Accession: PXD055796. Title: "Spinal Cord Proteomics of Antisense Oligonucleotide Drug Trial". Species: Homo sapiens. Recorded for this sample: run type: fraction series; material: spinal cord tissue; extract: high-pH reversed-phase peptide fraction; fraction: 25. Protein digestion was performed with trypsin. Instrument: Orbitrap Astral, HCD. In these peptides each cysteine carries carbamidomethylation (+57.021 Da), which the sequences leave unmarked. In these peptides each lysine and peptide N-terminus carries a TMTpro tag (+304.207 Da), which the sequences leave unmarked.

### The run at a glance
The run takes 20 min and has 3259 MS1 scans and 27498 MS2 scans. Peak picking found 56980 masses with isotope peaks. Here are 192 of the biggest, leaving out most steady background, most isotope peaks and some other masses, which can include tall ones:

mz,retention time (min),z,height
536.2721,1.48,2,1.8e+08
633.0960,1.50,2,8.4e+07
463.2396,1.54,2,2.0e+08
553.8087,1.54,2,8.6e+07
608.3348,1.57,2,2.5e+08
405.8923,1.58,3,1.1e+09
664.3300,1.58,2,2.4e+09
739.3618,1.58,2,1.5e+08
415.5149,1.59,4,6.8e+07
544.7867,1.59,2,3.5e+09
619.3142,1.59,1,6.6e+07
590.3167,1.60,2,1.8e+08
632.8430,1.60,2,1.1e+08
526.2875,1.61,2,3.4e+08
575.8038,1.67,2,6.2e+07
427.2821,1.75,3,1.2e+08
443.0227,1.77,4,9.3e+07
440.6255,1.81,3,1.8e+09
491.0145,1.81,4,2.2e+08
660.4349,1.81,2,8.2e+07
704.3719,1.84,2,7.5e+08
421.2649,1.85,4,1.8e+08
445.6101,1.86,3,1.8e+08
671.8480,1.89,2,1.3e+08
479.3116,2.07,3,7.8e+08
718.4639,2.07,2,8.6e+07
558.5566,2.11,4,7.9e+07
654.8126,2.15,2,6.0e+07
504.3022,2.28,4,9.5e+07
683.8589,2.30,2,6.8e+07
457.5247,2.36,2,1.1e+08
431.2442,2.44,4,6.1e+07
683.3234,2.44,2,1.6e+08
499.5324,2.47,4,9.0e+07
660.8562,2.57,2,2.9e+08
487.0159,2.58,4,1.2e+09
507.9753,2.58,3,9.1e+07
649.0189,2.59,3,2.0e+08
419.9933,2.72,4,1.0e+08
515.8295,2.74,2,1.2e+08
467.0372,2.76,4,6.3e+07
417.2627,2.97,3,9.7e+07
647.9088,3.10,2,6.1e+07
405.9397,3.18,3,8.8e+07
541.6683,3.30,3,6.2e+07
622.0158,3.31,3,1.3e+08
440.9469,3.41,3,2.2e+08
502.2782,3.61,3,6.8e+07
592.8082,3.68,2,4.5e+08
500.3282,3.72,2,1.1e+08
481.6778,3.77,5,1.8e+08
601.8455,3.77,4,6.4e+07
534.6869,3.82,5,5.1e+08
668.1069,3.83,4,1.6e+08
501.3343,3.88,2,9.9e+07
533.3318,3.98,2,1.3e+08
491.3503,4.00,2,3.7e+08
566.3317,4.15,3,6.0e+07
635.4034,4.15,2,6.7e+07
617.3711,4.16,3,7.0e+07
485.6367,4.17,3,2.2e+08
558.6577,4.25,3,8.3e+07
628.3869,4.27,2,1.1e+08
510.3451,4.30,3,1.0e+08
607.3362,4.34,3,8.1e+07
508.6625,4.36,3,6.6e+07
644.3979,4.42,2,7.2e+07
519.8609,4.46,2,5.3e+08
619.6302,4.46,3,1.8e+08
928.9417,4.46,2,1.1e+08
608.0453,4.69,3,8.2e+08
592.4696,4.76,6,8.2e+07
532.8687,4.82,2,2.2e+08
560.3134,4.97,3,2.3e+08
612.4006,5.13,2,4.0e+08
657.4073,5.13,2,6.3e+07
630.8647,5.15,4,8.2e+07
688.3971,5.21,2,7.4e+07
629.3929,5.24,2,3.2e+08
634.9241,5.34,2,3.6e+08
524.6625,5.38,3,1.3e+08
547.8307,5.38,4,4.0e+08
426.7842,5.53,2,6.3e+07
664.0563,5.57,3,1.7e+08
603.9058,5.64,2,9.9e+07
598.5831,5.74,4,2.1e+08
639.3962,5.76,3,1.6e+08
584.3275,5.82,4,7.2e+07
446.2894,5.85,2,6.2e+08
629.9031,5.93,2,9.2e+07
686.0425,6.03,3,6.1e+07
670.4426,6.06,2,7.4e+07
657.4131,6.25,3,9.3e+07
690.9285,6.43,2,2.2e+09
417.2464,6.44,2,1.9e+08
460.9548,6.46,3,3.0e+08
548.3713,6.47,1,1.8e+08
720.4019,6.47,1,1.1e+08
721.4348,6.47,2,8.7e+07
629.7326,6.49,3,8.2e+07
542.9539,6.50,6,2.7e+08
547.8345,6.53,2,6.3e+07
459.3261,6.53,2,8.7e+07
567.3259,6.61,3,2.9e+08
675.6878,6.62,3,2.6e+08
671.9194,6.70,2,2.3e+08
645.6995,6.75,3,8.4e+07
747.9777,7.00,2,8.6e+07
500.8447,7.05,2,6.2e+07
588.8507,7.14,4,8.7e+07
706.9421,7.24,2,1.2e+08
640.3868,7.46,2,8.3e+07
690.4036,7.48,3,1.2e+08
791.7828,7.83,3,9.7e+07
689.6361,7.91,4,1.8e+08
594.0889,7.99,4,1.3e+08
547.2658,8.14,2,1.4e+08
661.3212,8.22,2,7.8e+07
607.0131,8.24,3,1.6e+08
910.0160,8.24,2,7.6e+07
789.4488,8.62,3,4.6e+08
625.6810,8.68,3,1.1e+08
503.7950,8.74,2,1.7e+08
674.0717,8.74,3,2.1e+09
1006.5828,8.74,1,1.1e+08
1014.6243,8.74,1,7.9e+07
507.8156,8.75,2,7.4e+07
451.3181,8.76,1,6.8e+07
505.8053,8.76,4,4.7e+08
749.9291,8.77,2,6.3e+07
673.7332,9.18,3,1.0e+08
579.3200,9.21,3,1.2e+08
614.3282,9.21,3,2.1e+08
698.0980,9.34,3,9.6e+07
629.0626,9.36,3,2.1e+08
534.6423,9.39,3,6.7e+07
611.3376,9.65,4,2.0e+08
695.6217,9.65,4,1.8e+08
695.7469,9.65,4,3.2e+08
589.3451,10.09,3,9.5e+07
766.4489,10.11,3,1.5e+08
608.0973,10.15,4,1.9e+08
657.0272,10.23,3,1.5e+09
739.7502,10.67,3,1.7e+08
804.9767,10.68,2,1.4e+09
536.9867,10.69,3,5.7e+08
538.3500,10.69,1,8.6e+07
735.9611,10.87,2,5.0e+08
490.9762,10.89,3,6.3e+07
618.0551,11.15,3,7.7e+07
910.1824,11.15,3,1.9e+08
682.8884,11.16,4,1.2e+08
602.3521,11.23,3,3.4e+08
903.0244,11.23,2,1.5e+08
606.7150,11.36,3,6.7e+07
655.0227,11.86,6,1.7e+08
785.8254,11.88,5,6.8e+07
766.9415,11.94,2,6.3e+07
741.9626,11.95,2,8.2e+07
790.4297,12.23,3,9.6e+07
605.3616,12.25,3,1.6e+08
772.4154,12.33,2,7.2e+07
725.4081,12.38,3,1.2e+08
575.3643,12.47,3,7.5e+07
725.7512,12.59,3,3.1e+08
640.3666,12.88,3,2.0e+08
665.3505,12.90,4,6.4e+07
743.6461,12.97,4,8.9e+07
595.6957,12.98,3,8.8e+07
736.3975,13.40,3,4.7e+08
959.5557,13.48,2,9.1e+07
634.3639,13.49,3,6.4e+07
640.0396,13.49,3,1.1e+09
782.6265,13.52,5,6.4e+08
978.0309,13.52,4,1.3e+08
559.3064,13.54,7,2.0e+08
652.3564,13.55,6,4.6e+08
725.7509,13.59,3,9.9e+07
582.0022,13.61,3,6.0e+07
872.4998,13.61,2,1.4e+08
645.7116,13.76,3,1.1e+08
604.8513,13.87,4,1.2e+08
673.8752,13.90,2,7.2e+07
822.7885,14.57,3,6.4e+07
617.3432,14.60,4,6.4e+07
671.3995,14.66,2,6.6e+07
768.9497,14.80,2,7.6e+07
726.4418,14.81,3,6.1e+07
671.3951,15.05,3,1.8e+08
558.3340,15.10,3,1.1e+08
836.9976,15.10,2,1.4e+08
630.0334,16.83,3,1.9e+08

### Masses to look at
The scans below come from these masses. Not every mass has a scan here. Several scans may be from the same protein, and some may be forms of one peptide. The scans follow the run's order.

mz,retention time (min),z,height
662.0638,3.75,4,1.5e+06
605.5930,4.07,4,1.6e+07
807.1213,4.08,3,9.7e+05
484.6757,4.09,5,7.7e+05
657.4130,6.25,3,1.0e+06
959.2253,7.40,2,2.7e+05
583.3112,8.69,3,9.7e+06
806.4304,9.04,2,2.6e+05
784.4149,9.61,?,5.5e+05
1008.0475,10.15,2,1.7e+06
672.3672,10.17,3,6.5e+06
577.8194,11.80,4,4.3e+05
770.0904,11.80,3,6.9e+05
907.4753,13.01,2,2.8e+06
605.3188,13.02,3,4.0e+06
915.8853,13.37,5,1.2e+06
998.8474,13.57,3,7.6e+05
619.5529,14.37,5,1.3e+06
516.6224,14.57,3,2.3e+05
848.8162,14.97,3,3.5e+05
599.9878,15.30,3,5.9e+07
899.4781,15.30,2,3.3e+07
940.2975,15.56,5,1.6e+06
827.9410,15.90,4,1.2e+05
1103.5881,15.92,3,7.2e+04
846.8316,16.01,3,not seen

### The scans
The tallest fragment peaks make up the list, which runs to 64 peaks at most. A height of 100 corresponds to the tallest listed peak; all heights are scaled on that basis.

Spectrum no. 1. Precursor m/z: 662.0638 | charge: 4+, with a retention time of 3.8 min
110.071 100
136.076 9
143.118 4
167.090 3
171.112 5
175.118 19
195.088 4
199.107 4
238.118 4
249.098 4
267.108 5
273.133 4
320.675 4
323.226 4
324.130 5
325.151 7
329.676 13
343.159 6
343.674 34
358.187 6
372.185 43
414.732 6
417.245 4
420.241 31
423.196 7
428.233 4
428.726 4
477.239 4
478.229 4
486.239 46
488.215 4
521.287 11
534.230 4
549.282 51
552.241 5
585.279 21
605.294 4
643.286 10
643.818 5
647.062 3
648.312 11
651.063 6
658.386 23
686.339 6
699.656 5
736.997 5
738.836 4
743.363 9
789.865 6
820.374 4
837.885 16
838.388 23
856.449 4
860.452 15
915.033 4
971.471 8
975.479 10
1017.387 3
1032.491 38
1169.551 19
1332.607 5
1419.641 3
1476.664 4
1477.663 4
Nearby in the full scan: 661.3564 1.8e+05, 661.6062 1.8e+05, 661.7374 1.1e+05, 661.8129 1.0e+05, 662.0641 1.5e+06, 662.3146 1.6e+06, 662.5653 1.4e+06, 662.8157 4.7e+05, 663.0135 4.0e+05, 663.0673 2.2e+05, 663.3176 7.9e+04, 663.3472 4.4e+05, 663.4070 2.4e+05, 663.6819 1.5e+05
Annotated peaks: 175.118 y1; 417.245 y3; 658.386 y5; 860.452 y7; 975.479 y8; 1032.491 y9; 1169.551 y10; 585.279 y10^2; 1332.607 y11; 1419.641 y12; 837.885 y15^2; 699.656 y19^3; 420.241 b1; 549.282 b2; 686.339 b3; 343.674 b3^2; 743.363 b4; 372.185 b4^2; 856.449 b5; 428.726 b5^2; 971.471 b6; 486.239 b6^2; 477.239 b6-H2O^2; 648.312 b10-H2O^2; 521.287 a2; 143.118 GI-CO internal; 167.090 HG-CO internal; 171.112 GI internal; 195.088 HG internal; 199.107 PT internal; 249.098 EH-H2O internal; 267.108 EH internal; 324.130 EHG internal; 343.159 PTGS internal; 423.196 HGID internal; 643.286 PTGSYH internal; 110.071 H immonium; 136.076 Y immonium; 838.388 y15^2 iso1
Proposed peptide: DEHGIDPTGSYHGDSDLQLER (0.99)
Source protein: Tubulin beta-2A chain (TUBB2A, Q13885) (or a close relative)

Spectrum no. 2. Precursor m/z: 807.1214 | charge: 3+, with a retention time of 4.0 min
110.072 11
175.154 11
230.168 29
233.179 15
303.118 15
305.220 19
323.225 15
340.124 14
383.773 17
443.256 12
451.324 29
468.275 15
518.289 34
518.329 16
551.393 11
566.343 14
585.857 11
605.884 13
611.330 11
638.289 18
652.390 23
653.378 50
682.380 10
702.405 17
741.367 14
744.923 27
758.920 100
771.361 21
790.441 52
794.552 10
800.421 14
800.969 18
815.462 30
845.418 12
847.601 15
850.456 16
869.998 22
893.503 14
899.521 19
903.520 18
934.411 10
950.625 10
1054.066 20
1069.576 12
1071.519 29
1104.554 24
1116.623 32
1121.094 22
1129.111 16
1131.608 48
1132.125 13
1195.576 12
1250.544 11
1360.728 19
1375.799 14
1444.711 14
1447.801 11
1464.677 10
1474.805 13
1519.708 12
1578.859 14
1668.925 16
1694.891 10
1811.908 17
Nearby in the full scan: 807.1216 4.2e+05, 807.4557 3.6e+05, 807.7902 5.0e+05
Annotated peaks: 451.324 y1; 566.343 y2; 653.378 y3; 790.441 y4; 903.520 y5; 611.330 y8^2; 794.552 b2; 518.329 b5^2; 758.920 b9^2; 815.462 b10^2; 443.256 y5-H2O^2; 340.124 HSD internal; 110.072 H immonium
Proposed peptide: KGPSGYGFNLHSDK (0.99)
Source protein: Na(+)/H(+) exchange regulatory cofactor NHE-RF1 (NHERF1, O14745)

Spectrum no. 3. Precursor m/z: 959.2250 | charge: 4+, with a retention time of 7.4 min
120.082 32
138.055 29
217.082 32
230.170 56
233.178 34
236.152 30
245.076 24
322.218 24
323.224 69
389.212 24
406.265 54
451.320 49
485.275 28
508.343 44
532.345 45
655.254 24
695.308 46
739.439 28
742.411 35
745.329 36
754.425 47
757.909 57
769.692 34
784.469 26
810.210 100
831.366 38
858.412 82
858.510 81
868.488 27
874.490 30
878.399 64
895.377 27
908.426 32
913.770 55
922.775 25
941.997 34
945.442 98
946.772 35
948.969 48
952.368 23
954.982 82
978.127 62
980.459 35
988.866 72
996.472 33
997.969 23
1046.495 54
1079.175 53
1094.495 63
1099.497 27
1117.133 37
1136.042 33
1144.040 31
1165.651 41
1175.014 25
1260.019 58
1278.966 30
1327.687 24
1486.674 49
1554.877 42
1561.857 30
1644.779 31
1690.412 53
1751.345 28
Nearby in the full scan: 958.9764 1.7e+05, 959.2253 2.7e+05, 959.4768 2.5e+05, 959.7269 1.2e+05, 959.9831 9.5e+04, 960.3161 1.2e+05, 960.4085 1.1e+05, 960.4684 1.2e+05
Annotated peaks: 451.320 y1; 508.343 y2; 406.265 b1; 874.490 b5; 922.775 b21^3
Proposed peptide: TPEELEDVSDLEEEHEVRSHTSIQ[Deamidated]TEGK picked at isotope +1 (0.50) or TPEELEDVSDLEEEHEVRSHTSIQTEGK picked at isotope +2 (0.10)
Source protein: Catenin alpha-3 (CTNNA3, Q9UI47), if the peptide is right

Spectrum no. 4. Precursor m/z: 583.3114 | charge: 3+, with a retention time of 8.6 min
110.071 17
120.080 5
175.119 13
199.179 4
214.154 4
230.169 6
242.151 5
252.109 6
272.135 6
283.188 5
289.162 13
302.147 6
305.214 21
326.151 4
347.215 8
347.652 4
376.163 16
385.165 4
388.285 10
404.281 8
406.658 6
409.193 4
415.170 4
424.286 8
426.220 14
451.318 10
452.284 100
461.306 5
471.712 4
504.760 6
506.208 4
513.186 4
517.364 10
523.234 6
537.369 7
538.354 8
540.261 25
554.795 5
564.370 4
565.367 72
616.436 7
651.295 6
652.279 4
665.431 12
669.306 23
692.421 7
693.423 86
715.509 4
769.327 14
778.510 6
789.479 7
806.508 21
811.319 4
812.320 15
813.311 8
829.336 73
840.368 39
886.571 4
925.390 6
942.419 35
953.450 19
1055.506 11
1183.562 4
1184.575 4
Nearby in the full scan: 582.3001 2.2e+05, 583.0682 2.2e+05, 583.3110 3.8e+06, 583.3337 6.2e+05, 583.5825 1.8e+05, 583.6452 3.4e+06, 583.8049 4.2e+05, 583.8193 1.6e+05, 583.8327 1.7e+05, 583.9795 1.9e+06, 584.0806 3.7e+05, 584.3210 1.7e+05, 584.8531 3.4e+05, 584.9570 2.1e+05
Annotated peaks: 175.119 y1; 289.162 y2; 426.220 y3; 540.261 y4; 669.306 y5; 829.336 y6; 415.170 y6^2; 942.419 y7; 471.712 y7^2; 1055.506 y8; 1183.562 y9; 452.284 b1; 565.367 b2; 693.423 b3; 806.508 b4; 272.135 y2-NH3; 409.193 y3-NH3; 523.234 y4-NH3; 651.295 y5-H2O; 652.279 y5-NH3; 326.151 y5-H2O^2; 811.319 y6-H2O; 406.658 y6-NH3^2; 925.390 y7-NH3; 789.479 b4-NH3; 424.286 a1; 537.369 a2; 665.431 a3; 778.510 a4; 214.154 LQ-CO internal; 242.151 LQ internal; 252.109 NH internal; 110.071 H immonium; 120.080 F immonium; 305.214 whole tag; 1184.575 y9 iso1
Proposed peptide: FLQLLCENHNR (0.99)
Source protein: Inositol 1,4,5-trisphosphate-gated calcium channel ITPR2 (ITPR2, Q14571) (or a close relative)

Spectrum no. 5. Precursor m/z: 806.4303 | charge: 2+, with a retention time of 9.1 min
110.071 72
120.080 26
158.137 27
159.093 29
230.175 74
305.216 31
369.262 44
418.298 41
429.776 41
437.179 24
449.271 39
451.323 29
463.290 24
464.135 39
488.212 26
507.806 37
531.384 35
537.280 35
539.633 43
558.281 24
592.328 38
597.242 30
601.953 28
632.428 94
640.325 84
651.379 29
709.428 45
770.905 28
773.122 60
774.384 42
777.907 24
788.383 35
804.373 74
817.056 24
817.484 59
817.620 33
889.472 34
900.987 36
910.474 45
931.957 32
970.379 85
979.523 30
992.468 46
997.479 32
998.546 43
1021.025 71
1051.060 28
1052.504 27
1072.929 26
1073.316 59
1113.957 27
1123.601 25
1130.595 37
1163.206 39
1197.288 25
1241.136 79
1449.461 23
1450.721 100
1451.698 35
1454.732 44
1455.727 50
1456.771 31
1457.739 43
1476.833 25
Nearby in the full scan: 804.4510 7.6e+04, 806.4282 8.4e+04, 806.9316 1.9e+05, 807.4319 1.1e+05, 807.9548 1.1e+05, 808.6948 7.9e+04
Annotated peaks: 804.373 y8; 449.271 b2; 709.428 b4; 120.080 F immonium; 159.093 W immonium; 305.216 whole tag
Proposed peptide: GSIFVWASGNGGR (0.90)
Source protein: Furin (FURIN, P09958) (or a close relative)

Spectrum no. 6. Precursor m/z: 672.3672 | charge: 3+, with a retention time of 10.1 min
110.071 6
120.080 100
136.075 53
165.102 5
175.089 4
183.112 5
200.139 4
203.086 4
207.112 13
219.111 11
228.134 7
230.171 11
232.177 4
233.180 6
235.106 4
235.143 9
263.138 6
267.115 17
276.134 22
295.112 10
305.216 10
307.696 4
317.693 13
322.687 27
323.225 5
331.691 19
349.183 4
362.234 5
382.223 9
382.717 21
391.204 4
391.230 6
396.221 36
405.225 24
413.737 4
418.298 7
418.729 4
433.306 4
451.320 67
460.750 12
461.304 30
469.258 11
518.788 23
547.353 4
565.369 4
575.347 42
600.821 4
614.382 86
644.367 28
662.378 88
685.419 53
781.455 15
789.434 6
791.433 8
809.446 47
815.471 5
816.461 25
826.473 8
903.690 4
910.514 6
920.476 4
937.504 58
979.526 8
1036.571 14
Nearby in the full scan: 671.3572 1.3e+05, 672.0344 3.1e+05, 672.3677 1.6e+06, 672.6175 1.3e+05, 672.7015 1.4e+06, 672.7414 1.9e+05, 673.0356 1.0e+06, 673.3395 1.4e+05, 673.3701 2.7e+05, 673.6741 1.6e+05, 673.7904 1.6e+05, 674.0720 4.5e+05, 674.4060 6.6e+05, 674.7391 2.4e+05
Annotated peaks: 451.320 y1; 614.382 y2; 307.696 y2^2; 685.419 y3; 816.461 y4; 979.526 y5; 362.234 b1; 461.304 b2; 575.347 b3; 662.378 b4; 809.446 b5; 937.504 b6; 1036.571 b7; 644.367 b4-H2O; 791.433 b5-H2O; 920.476 b6-NH3; 433.306 a2; 547.353 a3; 781.455 a5; 175.089 MA-CO internal; 200.139 QV-CO internal; 203.086 MA internal; 207.112 SF-CO internal; 228.134 QV internal; 235.106 SF internal; 235.143 VY-CO internal; 263.138 VY internal; 267.115 YM-CO internal; 276.134 FQ internal; 295.112 YM internal; 120.080 F immonium; 136.075 Y immonium; 305.216 whole tag
Proposed peptide: GVNSFQVYMAYK (0.99)
Source protein: Dihydropyrimidinase-related protein 1 (CRMP1, Q14194)

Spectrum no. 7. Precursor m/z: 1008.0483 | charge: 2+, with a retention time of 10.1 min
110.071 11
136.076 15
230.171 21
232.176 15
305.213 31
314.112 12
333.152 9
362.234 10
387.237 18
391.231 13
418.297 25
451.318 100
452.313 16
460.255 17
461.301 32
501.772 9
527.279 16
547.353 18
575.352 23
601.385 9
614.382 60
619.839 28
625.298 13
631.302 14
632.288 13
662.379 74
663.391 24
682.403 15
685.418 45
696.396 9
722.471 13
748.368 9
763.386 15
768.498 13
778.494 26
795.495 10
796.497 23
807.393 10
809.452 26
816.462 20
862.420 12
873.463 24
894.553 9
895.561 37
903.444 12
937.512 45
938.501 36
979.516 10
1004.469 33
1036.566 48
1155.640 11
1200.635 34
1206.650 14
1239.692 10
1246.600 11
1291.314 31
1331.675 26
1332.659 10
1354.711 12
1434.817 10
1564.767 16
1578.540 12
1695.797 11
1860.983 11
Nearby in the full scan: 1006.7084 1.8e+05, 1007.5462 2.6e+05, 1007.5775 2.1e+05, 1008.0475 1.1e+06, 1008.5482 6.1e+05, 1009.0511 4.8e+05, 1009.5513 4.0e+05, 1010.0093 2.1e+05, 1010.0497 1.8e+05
The same neutral mass as scan 6, in a different charge state and at about the same time. Recurring here: scan 6's b5, b6, b7, y1, y2, y3, y4 and y5.
Annotated peaks: 451.318 y1; 614.382 y2; 685.418 y3; 816.462 y4; 979.516 y5; 1206.650 y7; 362.234 b1; 461.301 b2; 575.352 b3; 662.379 b4; 809.452 b5; 937.512 b6; 1036.566 b7; 1564.767 b11; 547.353 a3; 136.076 Y immonium; 305.213 whole tag
Proposed peptide: GVNSFQVYMAYK (0.99)
Source protein: Dihydropyrimidinase-related protein 1 (CRMP1, Q14194)

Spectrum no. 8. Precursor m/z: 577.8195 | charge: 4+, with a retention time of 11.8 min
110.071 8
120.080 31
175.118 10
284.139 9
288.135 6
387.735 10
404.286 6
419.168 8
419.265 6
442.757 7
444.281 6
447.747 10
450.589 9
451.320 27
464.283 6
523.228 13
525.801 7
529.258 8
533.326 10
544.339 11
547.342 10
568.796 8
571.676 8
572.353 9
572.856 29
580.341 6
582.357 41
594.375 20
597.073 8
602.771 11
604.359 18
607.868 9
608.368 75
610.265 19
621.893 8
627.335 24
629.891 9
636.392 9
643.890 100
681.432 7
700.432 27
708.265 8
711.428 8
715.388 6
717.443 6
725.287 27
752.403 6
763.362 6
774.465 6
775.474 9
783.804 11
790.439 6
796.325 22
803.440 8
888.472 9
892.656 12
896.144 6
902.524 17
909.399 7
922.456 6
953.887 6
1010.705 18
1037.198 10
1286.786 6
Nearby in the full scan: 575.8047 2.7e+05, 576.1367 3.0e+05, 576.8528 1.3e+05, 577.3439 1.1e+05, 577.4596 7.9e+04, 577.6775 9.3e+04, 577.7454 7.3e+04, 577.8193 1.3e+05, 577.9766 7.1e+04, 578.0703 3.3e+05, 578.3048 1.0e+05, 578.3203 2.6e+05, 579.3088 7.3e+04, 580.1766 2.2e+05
Annotated peaks: 175.118 y1; 523.228 y4; 610.265 y5; 725.287 y6; 796.325 y7; 909.399 y8; 774.465 b4; 444.281 b5^2; 544.339 b7^2; 572.856 b8^2; 608.368 b9^2; 1286.786 b10; 643.890 b10^2; 700.432 b11^2; 419.168 y3-NH3; 708.265 y6-NH3
Proposed peptide: RLEAIISGAALLADSSCTR (0.99)
Source protein: Catenin alpha-3 (CTNNA3, Q9UI47)
Probable second peptide in the scan: VEALGQFVMK, charge 3, m/z 577.34; its peaks: 451.320 y1; 533.326 b2; 582.357 y2; 604.359 b3; 681.432 y3; 717.443 b4; 902.524 b6

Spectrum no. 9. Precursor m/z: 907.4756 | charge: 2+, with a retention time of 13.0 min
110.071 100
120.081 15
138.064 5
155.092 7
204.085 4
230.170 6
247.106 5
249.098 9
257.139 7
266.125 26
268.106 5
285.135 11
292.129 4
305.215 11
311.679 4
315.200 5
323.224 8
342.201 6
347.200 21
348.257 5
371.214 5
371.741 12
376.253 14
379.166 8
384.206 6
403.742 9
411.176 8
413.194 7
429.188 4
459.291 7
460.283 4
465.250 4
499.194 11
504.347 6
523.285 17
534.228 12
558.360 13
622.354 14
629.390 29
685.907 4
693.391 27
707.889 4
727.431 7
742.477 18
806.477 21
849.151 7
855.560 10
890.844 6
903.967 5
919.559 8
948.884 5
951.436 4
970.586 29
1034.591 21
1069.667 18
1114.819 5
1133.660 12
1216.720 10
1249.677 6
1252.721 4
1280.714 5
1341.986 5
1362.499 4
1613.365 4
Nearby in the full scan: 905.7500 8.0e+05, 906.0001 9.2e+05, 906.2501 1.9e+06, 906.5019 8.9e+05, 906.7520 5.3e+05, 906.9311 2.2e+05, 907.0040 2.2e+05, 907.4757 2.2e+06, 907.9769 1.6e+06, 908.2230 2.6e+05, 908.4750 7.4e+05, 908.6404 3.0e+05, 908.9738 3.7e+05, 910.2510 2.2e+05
Annotated peaks: 534.228 y4; 376.253 b1; 523.285 b2; 622.354 b3; 693.391 b4; 806.477 b5; 919.559 b6; 1034.591 b7; 1133.660 b8; 1280.714 b9; 379.166 y3-H2O; 459.291 b2-CH4SO; 558.360 b3-CH4SO; 629.390 b4-CH4SO; 742.477 b5-CH4SO; 855.560 b6-CH4SO; 970.586 b7-CH4SO; 1216.720 b9-CH4SO; 348.257 a1; 1252.721 a9; 342.201 LID internal; 413.194 FHQ internal; 429.188 HQY internal; 110.071 H immonium; 120.081 F immonium; 305.215 whole tag
Proposed peptide: AM[Oxidation]VALIDVFHQYS (0.99)
Source protein: Protein S100-B (S100B, P04271)

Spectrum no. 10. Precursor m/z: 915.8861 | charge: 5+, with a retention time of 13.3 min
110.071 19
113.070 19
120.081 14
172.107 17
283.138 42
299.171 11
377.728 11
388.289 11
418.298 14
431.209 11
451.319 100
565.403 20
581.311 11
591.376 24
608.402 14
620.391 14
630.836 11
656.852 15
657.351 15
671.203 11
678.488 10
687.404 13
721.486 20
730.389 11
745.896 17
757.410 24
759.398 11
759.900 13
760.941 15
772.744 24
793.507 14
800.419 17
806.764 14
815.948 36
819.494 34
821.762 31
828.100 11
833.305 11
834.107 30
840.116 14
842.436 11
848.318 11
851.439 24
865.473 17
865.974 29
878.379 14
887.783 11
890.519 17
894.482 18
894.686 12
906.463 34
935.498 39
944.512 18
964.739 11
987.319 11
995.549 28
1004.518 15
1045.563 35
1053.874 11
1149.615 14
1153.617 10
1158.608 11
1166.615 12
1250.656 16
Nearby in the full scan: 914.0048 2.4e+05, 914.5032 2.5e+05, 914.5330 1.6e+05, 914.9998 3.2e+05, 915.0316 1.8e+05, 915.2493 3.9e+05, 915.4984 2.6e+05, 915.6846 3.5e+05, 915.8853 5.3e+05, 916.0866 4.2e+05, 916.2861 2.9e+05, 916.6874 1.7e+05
Annotated peaks: 451.319 y1; 418.298 b1; 620.391 b3; 1153.617 b8; 759.398 b11^2; 815.948 b12^2; 865.473 b13^2; 944.512 b15^2; 935.498 b15-H2O^2; 283.138 PGQ internal; 299.171 GQL internal; 110.071 H immonium; 120.081 F immonium; 759.900 b11^2 iso1; 865.974 b13^2 iso1
Proposed peptide: LTTPTYGDLNHLVSATM[Oxidation]SGVTTCLRFPGQLN[Deamidated]ADLRK picked at isotope +2 (0.25) or LTTPTYGDLNHLVSATM[Oxidation]SGVTTCLRFPGQ[Deamidated]LNADLRK picked at isotope +2 (0.15) or LTTPTYGDLNHLVSATMSGVTTCLRFP[Oxidation]GQLNADLRK picked at isotope +3 (0.10) or LTTPTYGDLNHLVSATM[Oxidation]SGVTTCLRFPGQLNADLRK picked at isotope +3 (0.05)
Source protein: Tubulin beta-2A chain (TUBB2A, Q13885) (or a close relative), if the peptide is right

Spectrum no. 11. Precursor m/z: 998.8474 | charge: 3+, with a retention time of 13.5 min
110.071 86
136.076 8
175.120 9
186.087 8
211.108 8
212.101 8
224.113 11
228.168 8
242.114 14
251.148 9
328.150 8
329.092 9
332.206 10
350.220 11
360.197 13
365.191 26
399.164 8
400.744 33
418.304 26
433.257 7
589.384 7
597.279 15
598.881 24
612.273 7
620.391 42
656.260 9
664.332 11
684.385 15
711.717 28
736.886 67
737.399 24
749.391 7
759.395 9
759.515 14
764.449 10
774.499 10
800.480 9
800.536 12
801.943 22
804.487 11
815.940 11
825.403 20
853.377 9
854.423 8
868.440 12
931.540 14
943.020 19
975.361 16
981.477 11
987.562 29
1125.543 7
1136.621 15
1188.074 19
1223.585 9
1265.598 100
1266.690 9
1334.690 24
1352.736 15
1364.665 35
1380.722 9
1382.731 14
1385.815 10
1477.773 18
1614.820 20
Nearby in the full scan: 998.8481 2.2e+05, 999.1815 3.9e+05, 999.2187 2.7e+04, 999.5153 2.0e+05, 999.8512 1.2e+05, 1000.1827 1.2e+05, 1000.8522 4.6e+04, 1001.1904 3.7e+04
Annotated peaks: 175.120 y1; 749.391 y6; 1125.543 y10; 1265.598 y12; 1364.665 y13; 1477.773 y14; 1614.820 y15; 1188.074 y22^2; 418.304 b1; 620.391 b3; 1266.690 b9; 1380.722 b10; 759.395 b11^2; 815.940 b12^2; 800.480 b5-H2O; 1352.736 a10; 242.114 S[Dehydrated]AT internal; 350.220 HLV internal; 365.191 LNH internal; 110.071 H immonium; 136.076 Y immonium
Proposed peptide: LTTPTYGDLNHLVS[Dehydrated]ATMSGVTTCLR (0.35)
Source protein: Tubulin beta-2A chain (TUBB2A, Q13885) (or a close relative), if the peptide is right

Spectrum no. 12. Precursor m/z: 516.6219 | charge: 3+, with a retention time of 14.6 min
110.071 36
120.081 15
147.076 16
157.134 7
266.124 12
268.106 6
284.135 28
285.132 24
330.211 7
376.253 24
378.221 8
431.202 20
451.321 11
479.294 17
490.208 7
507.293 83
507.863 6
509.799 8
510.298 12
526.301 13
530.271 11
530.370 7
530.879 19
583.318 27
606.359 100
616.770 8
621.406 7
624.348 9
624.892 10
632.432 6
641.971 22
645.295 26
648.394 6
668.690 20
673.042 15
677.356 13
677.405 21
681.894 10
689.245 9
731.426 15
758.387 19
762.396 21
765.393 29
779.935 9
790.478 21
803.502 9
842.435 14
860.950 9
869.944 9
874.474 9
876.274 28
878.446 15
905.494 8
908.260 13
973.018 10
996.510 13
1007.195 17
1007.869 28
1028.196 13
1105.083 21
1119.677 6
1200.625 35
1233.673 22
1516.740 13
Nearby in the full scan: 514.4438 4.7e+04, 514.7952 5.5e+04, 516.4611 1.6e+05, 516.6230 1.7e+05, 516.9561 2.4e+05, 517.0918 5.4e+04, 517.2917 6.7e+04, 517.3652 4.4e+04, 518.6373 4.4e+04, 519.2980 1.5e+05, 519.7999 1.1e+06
Annotated peaks: 147.076 y1; 284.135 y2; 431.202 y3; 530.271 y4; 645.295 y5; 758.387 y6; 376.253 b1; 507.293 b2; 606.359 b3; 677.405 b4; 790.478 b5; 266.124 y2-H2O; 479.294 a2; 110.071 H immonium; 120.081 F immonium
Proposed peptide: AMVALIDVFHQ (0.99)
Source protein: Protein S100-B (S100B, P04271)

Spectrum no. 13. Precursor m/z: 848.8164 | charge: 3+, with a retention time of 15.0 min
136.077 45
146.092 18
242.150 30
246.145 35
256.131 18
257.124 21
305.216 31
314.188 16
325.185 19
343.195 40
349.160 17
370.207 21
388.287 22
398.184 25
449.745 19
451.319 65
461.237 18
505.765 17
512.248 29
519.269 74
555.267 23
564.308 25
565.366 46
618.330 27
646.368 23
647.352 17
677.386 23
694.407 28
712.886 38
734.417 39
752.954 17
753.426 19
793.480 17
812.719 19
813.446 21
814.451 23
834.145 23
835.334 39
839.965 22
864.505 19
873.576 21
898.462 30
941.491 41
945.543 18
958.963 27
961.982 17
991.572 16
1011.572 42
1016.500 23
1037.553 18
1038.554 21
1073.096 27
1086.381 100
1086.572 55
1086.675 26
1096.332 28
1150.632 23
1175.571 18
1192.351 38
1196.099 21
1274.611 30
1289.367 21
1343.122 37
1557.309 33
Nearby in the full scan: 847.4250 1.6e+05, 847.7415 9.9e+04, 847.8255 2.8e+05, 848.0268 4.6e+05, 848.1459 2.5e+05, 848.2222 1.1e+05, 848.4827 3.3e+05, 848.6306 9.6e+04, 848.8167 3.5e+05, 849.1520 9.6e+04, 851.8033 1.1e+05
Annotated peaks: 451.319 y1; 565.366 y2; 694.407 y3; 793.480 y4; 864.505 y5; 564.308 b2; 677.386 b3; 734.417 b4; 839.965 b12^2; 1037.553 b16-H2O^2; 136.077 Y immonium; 305.216 whole tag
Proposed peptide: MQLGYRLQQ[Deamidated]IAAAVENK picked at isotope +2 (0.45) or MQLGYRLQ[Deamidated]QIAAAVENK picked at isotope +2 (0.45)
Source protein: Plexin-B1 (PLXNB1, O43157)

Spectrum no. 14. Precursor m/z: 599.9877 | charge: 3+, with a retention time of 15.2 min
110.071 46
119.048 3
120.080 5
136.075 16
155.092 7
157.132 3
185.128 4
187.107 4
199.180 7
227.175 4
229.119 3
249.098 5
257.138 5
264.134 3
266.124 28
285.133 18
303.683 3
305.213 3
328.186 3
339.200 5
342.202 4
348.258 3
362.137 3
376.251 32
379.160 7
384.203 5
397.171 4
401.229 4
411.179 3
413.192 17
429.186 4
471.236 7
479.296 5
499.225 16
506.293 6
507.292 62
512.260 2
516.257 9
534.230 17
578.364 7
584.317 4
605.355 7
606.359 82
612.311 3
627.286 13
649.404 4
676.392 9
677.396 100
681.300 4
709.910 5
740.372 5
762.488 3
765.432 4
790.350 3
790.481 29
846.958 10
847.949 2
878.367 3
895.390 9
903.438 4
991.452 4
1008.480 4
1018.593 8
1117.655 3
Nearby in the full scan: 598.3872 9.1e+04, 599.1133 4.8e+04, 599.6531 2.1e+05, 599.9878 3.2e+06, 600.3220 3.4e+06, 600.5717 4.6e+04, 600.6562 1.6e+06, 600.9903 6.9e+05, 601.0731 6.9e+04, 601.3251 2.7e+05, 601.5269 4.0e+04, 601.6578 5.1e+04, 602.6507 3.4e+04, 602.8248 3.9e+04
Relative to scan 9, the neutral mass is about 16.00 Da lighter. Recurring here: scan 9's b1 and y4. Shifted by that mass: that scan's b2 to 507.292, b3 to 606.359, b4 to 677.396, b5 to 790.481, b7 to 1018.593.
Annotated peaks: 397.171 y3; 534.230 y4; 681.300 y5; 895.390 y7; 1008.480 y8; 376.251 b1; 507.292 b2; 606.359 b3; 677.396 b4; 790.481 b5; 1018.593 b7; 1117.655 b8; 765.432 b11^2; 846.958 b12^2; 379.160 y3-H2O; 878.367 y7-NH3; 991.452 y8-NH3; 348.258 a1; 479.296 a2; 578.364 a3; 649.404 a4; 762.488 a5; 157.132 AL-CO internal; 185.128 AL internal; 199.180 LI-CO internal; 227.175 LI internal; 229.119 ID internal; 257.138 FH-CO internal; 266.124 HQ internal; 285.133 FH internal; 328.186 IDV internal; 342.202 LID internal; 384.203 VFH internal; 413.192 FHQ internal; 429.186 HQY internal; 499.225 DVFH internal; 512.260 VFHQ internal; 110.071 H immonium; 120.080 F immonium; 136.075 Y immonium; 305.213 whole tag
Proposed peptide: AMVALIDVFHQYS (0.99)
Source protein: Protein S100-B (S100B, P04271)

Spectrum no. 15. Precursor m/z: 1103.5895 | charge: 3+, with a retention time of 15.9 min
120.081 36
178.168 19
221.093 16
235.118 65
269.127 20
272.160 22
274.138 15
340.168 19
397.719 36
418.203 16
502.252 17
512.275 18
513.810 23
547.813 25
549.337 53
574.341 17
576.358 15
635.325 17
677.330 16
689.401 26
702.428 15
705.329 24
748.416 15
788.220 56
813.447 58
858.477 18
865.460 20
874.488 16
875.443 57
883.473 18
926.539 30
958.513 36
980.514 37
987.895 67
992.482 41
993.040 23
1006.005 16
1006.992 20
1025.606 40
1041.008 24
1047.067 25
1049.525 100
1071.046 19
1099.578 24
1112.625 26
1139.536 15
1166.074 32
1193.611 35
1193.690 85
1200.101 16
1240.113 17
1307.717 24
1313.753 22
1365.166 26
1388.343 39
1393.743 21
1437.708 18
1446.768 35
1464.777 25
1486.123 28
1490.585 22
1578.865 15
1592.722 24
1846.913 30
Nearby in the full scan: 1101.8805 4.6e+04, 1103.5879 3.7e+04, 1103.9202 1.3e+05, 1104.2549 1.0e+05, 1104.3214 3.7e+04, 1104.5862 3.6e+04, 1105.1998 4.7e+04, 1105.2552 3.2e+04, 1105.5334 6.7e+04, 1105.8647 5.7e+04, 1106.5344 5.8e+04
Annotated peaks: 689.401 y6; 1193.611 y10; 1393.743 y12; 1464.777 y13; 1049.525 y19^2; 549.337 b2; 813.447 b4; 926.539 b5; 1025.606 b6; 1112.625 b7; 958.513 b15^2; 1446.768 y13-H2O; 1846.913 y17-NH3; 992.482 y18-NH3^2; 1041.008 y19-NH3^2; 1437.708 y26-NH3^2; 1193.690 b8-H2O; 993.040 b16-H2O^2; 235.118 PH internal; 272.160 IAS internal; 274.138 ATT internal; 120.081 F immonium
Proposed peptide: IMYTLVSVPHGNDIASLFELDATTLQR (0.90)
Source protein: Inositol 1,4,5-trisphosphate-gated calcium channel ITPR2 (ITPR2, Q14571)

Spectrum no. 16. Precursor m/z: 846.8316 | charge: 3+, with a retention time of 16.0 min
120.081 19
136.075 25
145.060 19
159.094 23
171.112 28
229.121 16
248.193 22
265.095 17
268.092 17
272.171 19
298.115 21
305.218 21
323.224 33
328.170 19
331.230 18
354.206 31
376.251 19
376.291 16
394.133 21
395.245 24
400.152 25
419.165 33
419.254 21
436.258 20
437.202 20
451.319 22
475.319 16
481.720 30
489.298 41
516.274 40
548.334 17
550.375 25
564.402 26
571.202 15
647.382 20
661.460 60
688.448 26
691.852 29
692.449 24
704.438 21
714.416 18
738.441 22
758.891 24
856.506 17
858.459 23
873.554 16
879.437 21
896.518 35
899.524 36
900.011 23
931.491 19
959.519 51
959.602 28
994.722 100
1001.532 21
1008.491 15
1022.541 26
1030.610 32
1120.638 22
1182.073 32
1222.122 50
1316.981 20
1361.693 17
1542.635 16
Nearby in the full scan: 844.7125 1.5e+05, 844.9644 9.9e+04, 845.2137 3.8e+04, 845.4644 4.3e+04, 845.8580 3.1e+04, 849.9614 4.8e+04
Annotated peaks: 451.319 y1; 564.402 y2; 661.460 y3; 331.230 y3^2; 419.254 b1; 896.518 y13-NH3^2; 1120.638 b7-NH3; 120.081 F immonium
Proposed peptide: NPTLFIFAENDVVIPLK (0.45)
Source protein: Carboxymethylenebutenolidase homolog (CMBL, Q96DG6), if the peptide is right

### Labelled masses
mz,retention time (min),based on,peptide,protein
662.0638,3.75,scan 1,DEHGIDPTGSYHGDSDLQLER,TUBB2A (or a close relative)
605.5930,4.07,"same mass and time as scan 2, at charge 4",KGPSGYGFNLHSDK,NHERF1
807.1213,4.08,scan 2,KGPSGYGFNLHSDK,NHERF1
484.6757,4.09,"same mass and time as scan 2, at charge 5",KGPSGYGFNLHSDK,NHERF1
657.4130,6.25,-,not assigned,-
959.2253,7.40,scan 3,TPEELEDVSDLEEEHEVRSHTSIQ[Deamidated]TEGK picked at isotope +1 (only a guess),"CTNNA3, if the peptide is right"
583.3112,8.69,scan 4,FLQLLCENHNR,ITPR2 (or a close relative)
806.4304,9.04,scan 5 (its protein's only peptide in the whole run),GSIFVWASGNGGR,FURIN (or a close relative) (rests on one peptide)
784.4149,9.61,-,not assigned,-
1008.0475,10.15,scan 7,GVNSFQVYMAYK,CRMP1
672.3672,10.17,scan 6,GVNSFQVYMAYK,CRMP1
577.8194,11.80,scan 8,RLEAIISGAALLADSSCTR,CTNNA3
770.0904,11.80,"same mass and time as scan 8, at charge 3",RLEAIISGAALLADSSCTR,CTNNA3
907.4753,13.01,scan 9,AM[Oxidation]VALIDVFHQYS,S100B
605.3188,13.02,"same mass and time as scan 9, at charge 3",AM[Oxidation]VALIDVFHQYS,S100B
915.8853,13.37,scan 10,LTTPTYGDLNHLVSATM[Oxidation]SGVTTCLRFPGQLN[Deamidated]ADLRK picked at isotope +2 (only a guess),"TUBB2A (or a close relative), if the peptide is right"
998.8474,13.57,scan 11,LTTPTYGDLNHLVS[Dehydrated]ATMSGVTTCLR (only a guess),"TUBB2A (or a close relative), if the peptide is right"
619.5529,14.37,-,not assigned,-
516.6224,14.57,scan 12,AMVALIDVFHQ,S100B
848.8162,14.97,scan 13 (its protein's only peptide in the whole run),MQLGYRLQQ[Deamidated]IAAAVENK picked at isotope +2 (uncertain),PLXNB1 (rests on one peptide)
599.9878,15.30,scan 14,AMVALIDVFHQYS,S100B
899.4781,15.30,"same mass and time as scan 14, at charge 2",AMVALIDVFHQYS,S100B
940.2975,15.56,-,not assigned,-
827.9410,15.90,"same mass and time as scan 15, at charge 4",IMYTLVSVPHGNDIASLFELDATTLQR,ITPR2
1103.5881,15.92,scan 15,IMYTLVSVPHGNDIASLFELDATTLQR,ITPR2
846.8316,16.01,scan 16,NPTLFIFAENDVVIPLK (only a guess),"CMBL, if the peptide is right"

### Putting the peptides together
- Scans 4 and 15: 2 peptides of Inositol 1,4,5-trisphosphate-gated calcium channel ITPR2 (ITPR2, Q14571). These scans cover residues 350-376 and 1924-1934 of its 2701 residues. 1 of the peptides could also come from a close relative.
- Scans 9, 12 and 14: 2 peptides of Protein S100-B (S100B, P04271). These scans cover residues 7-19 of its 92 residues.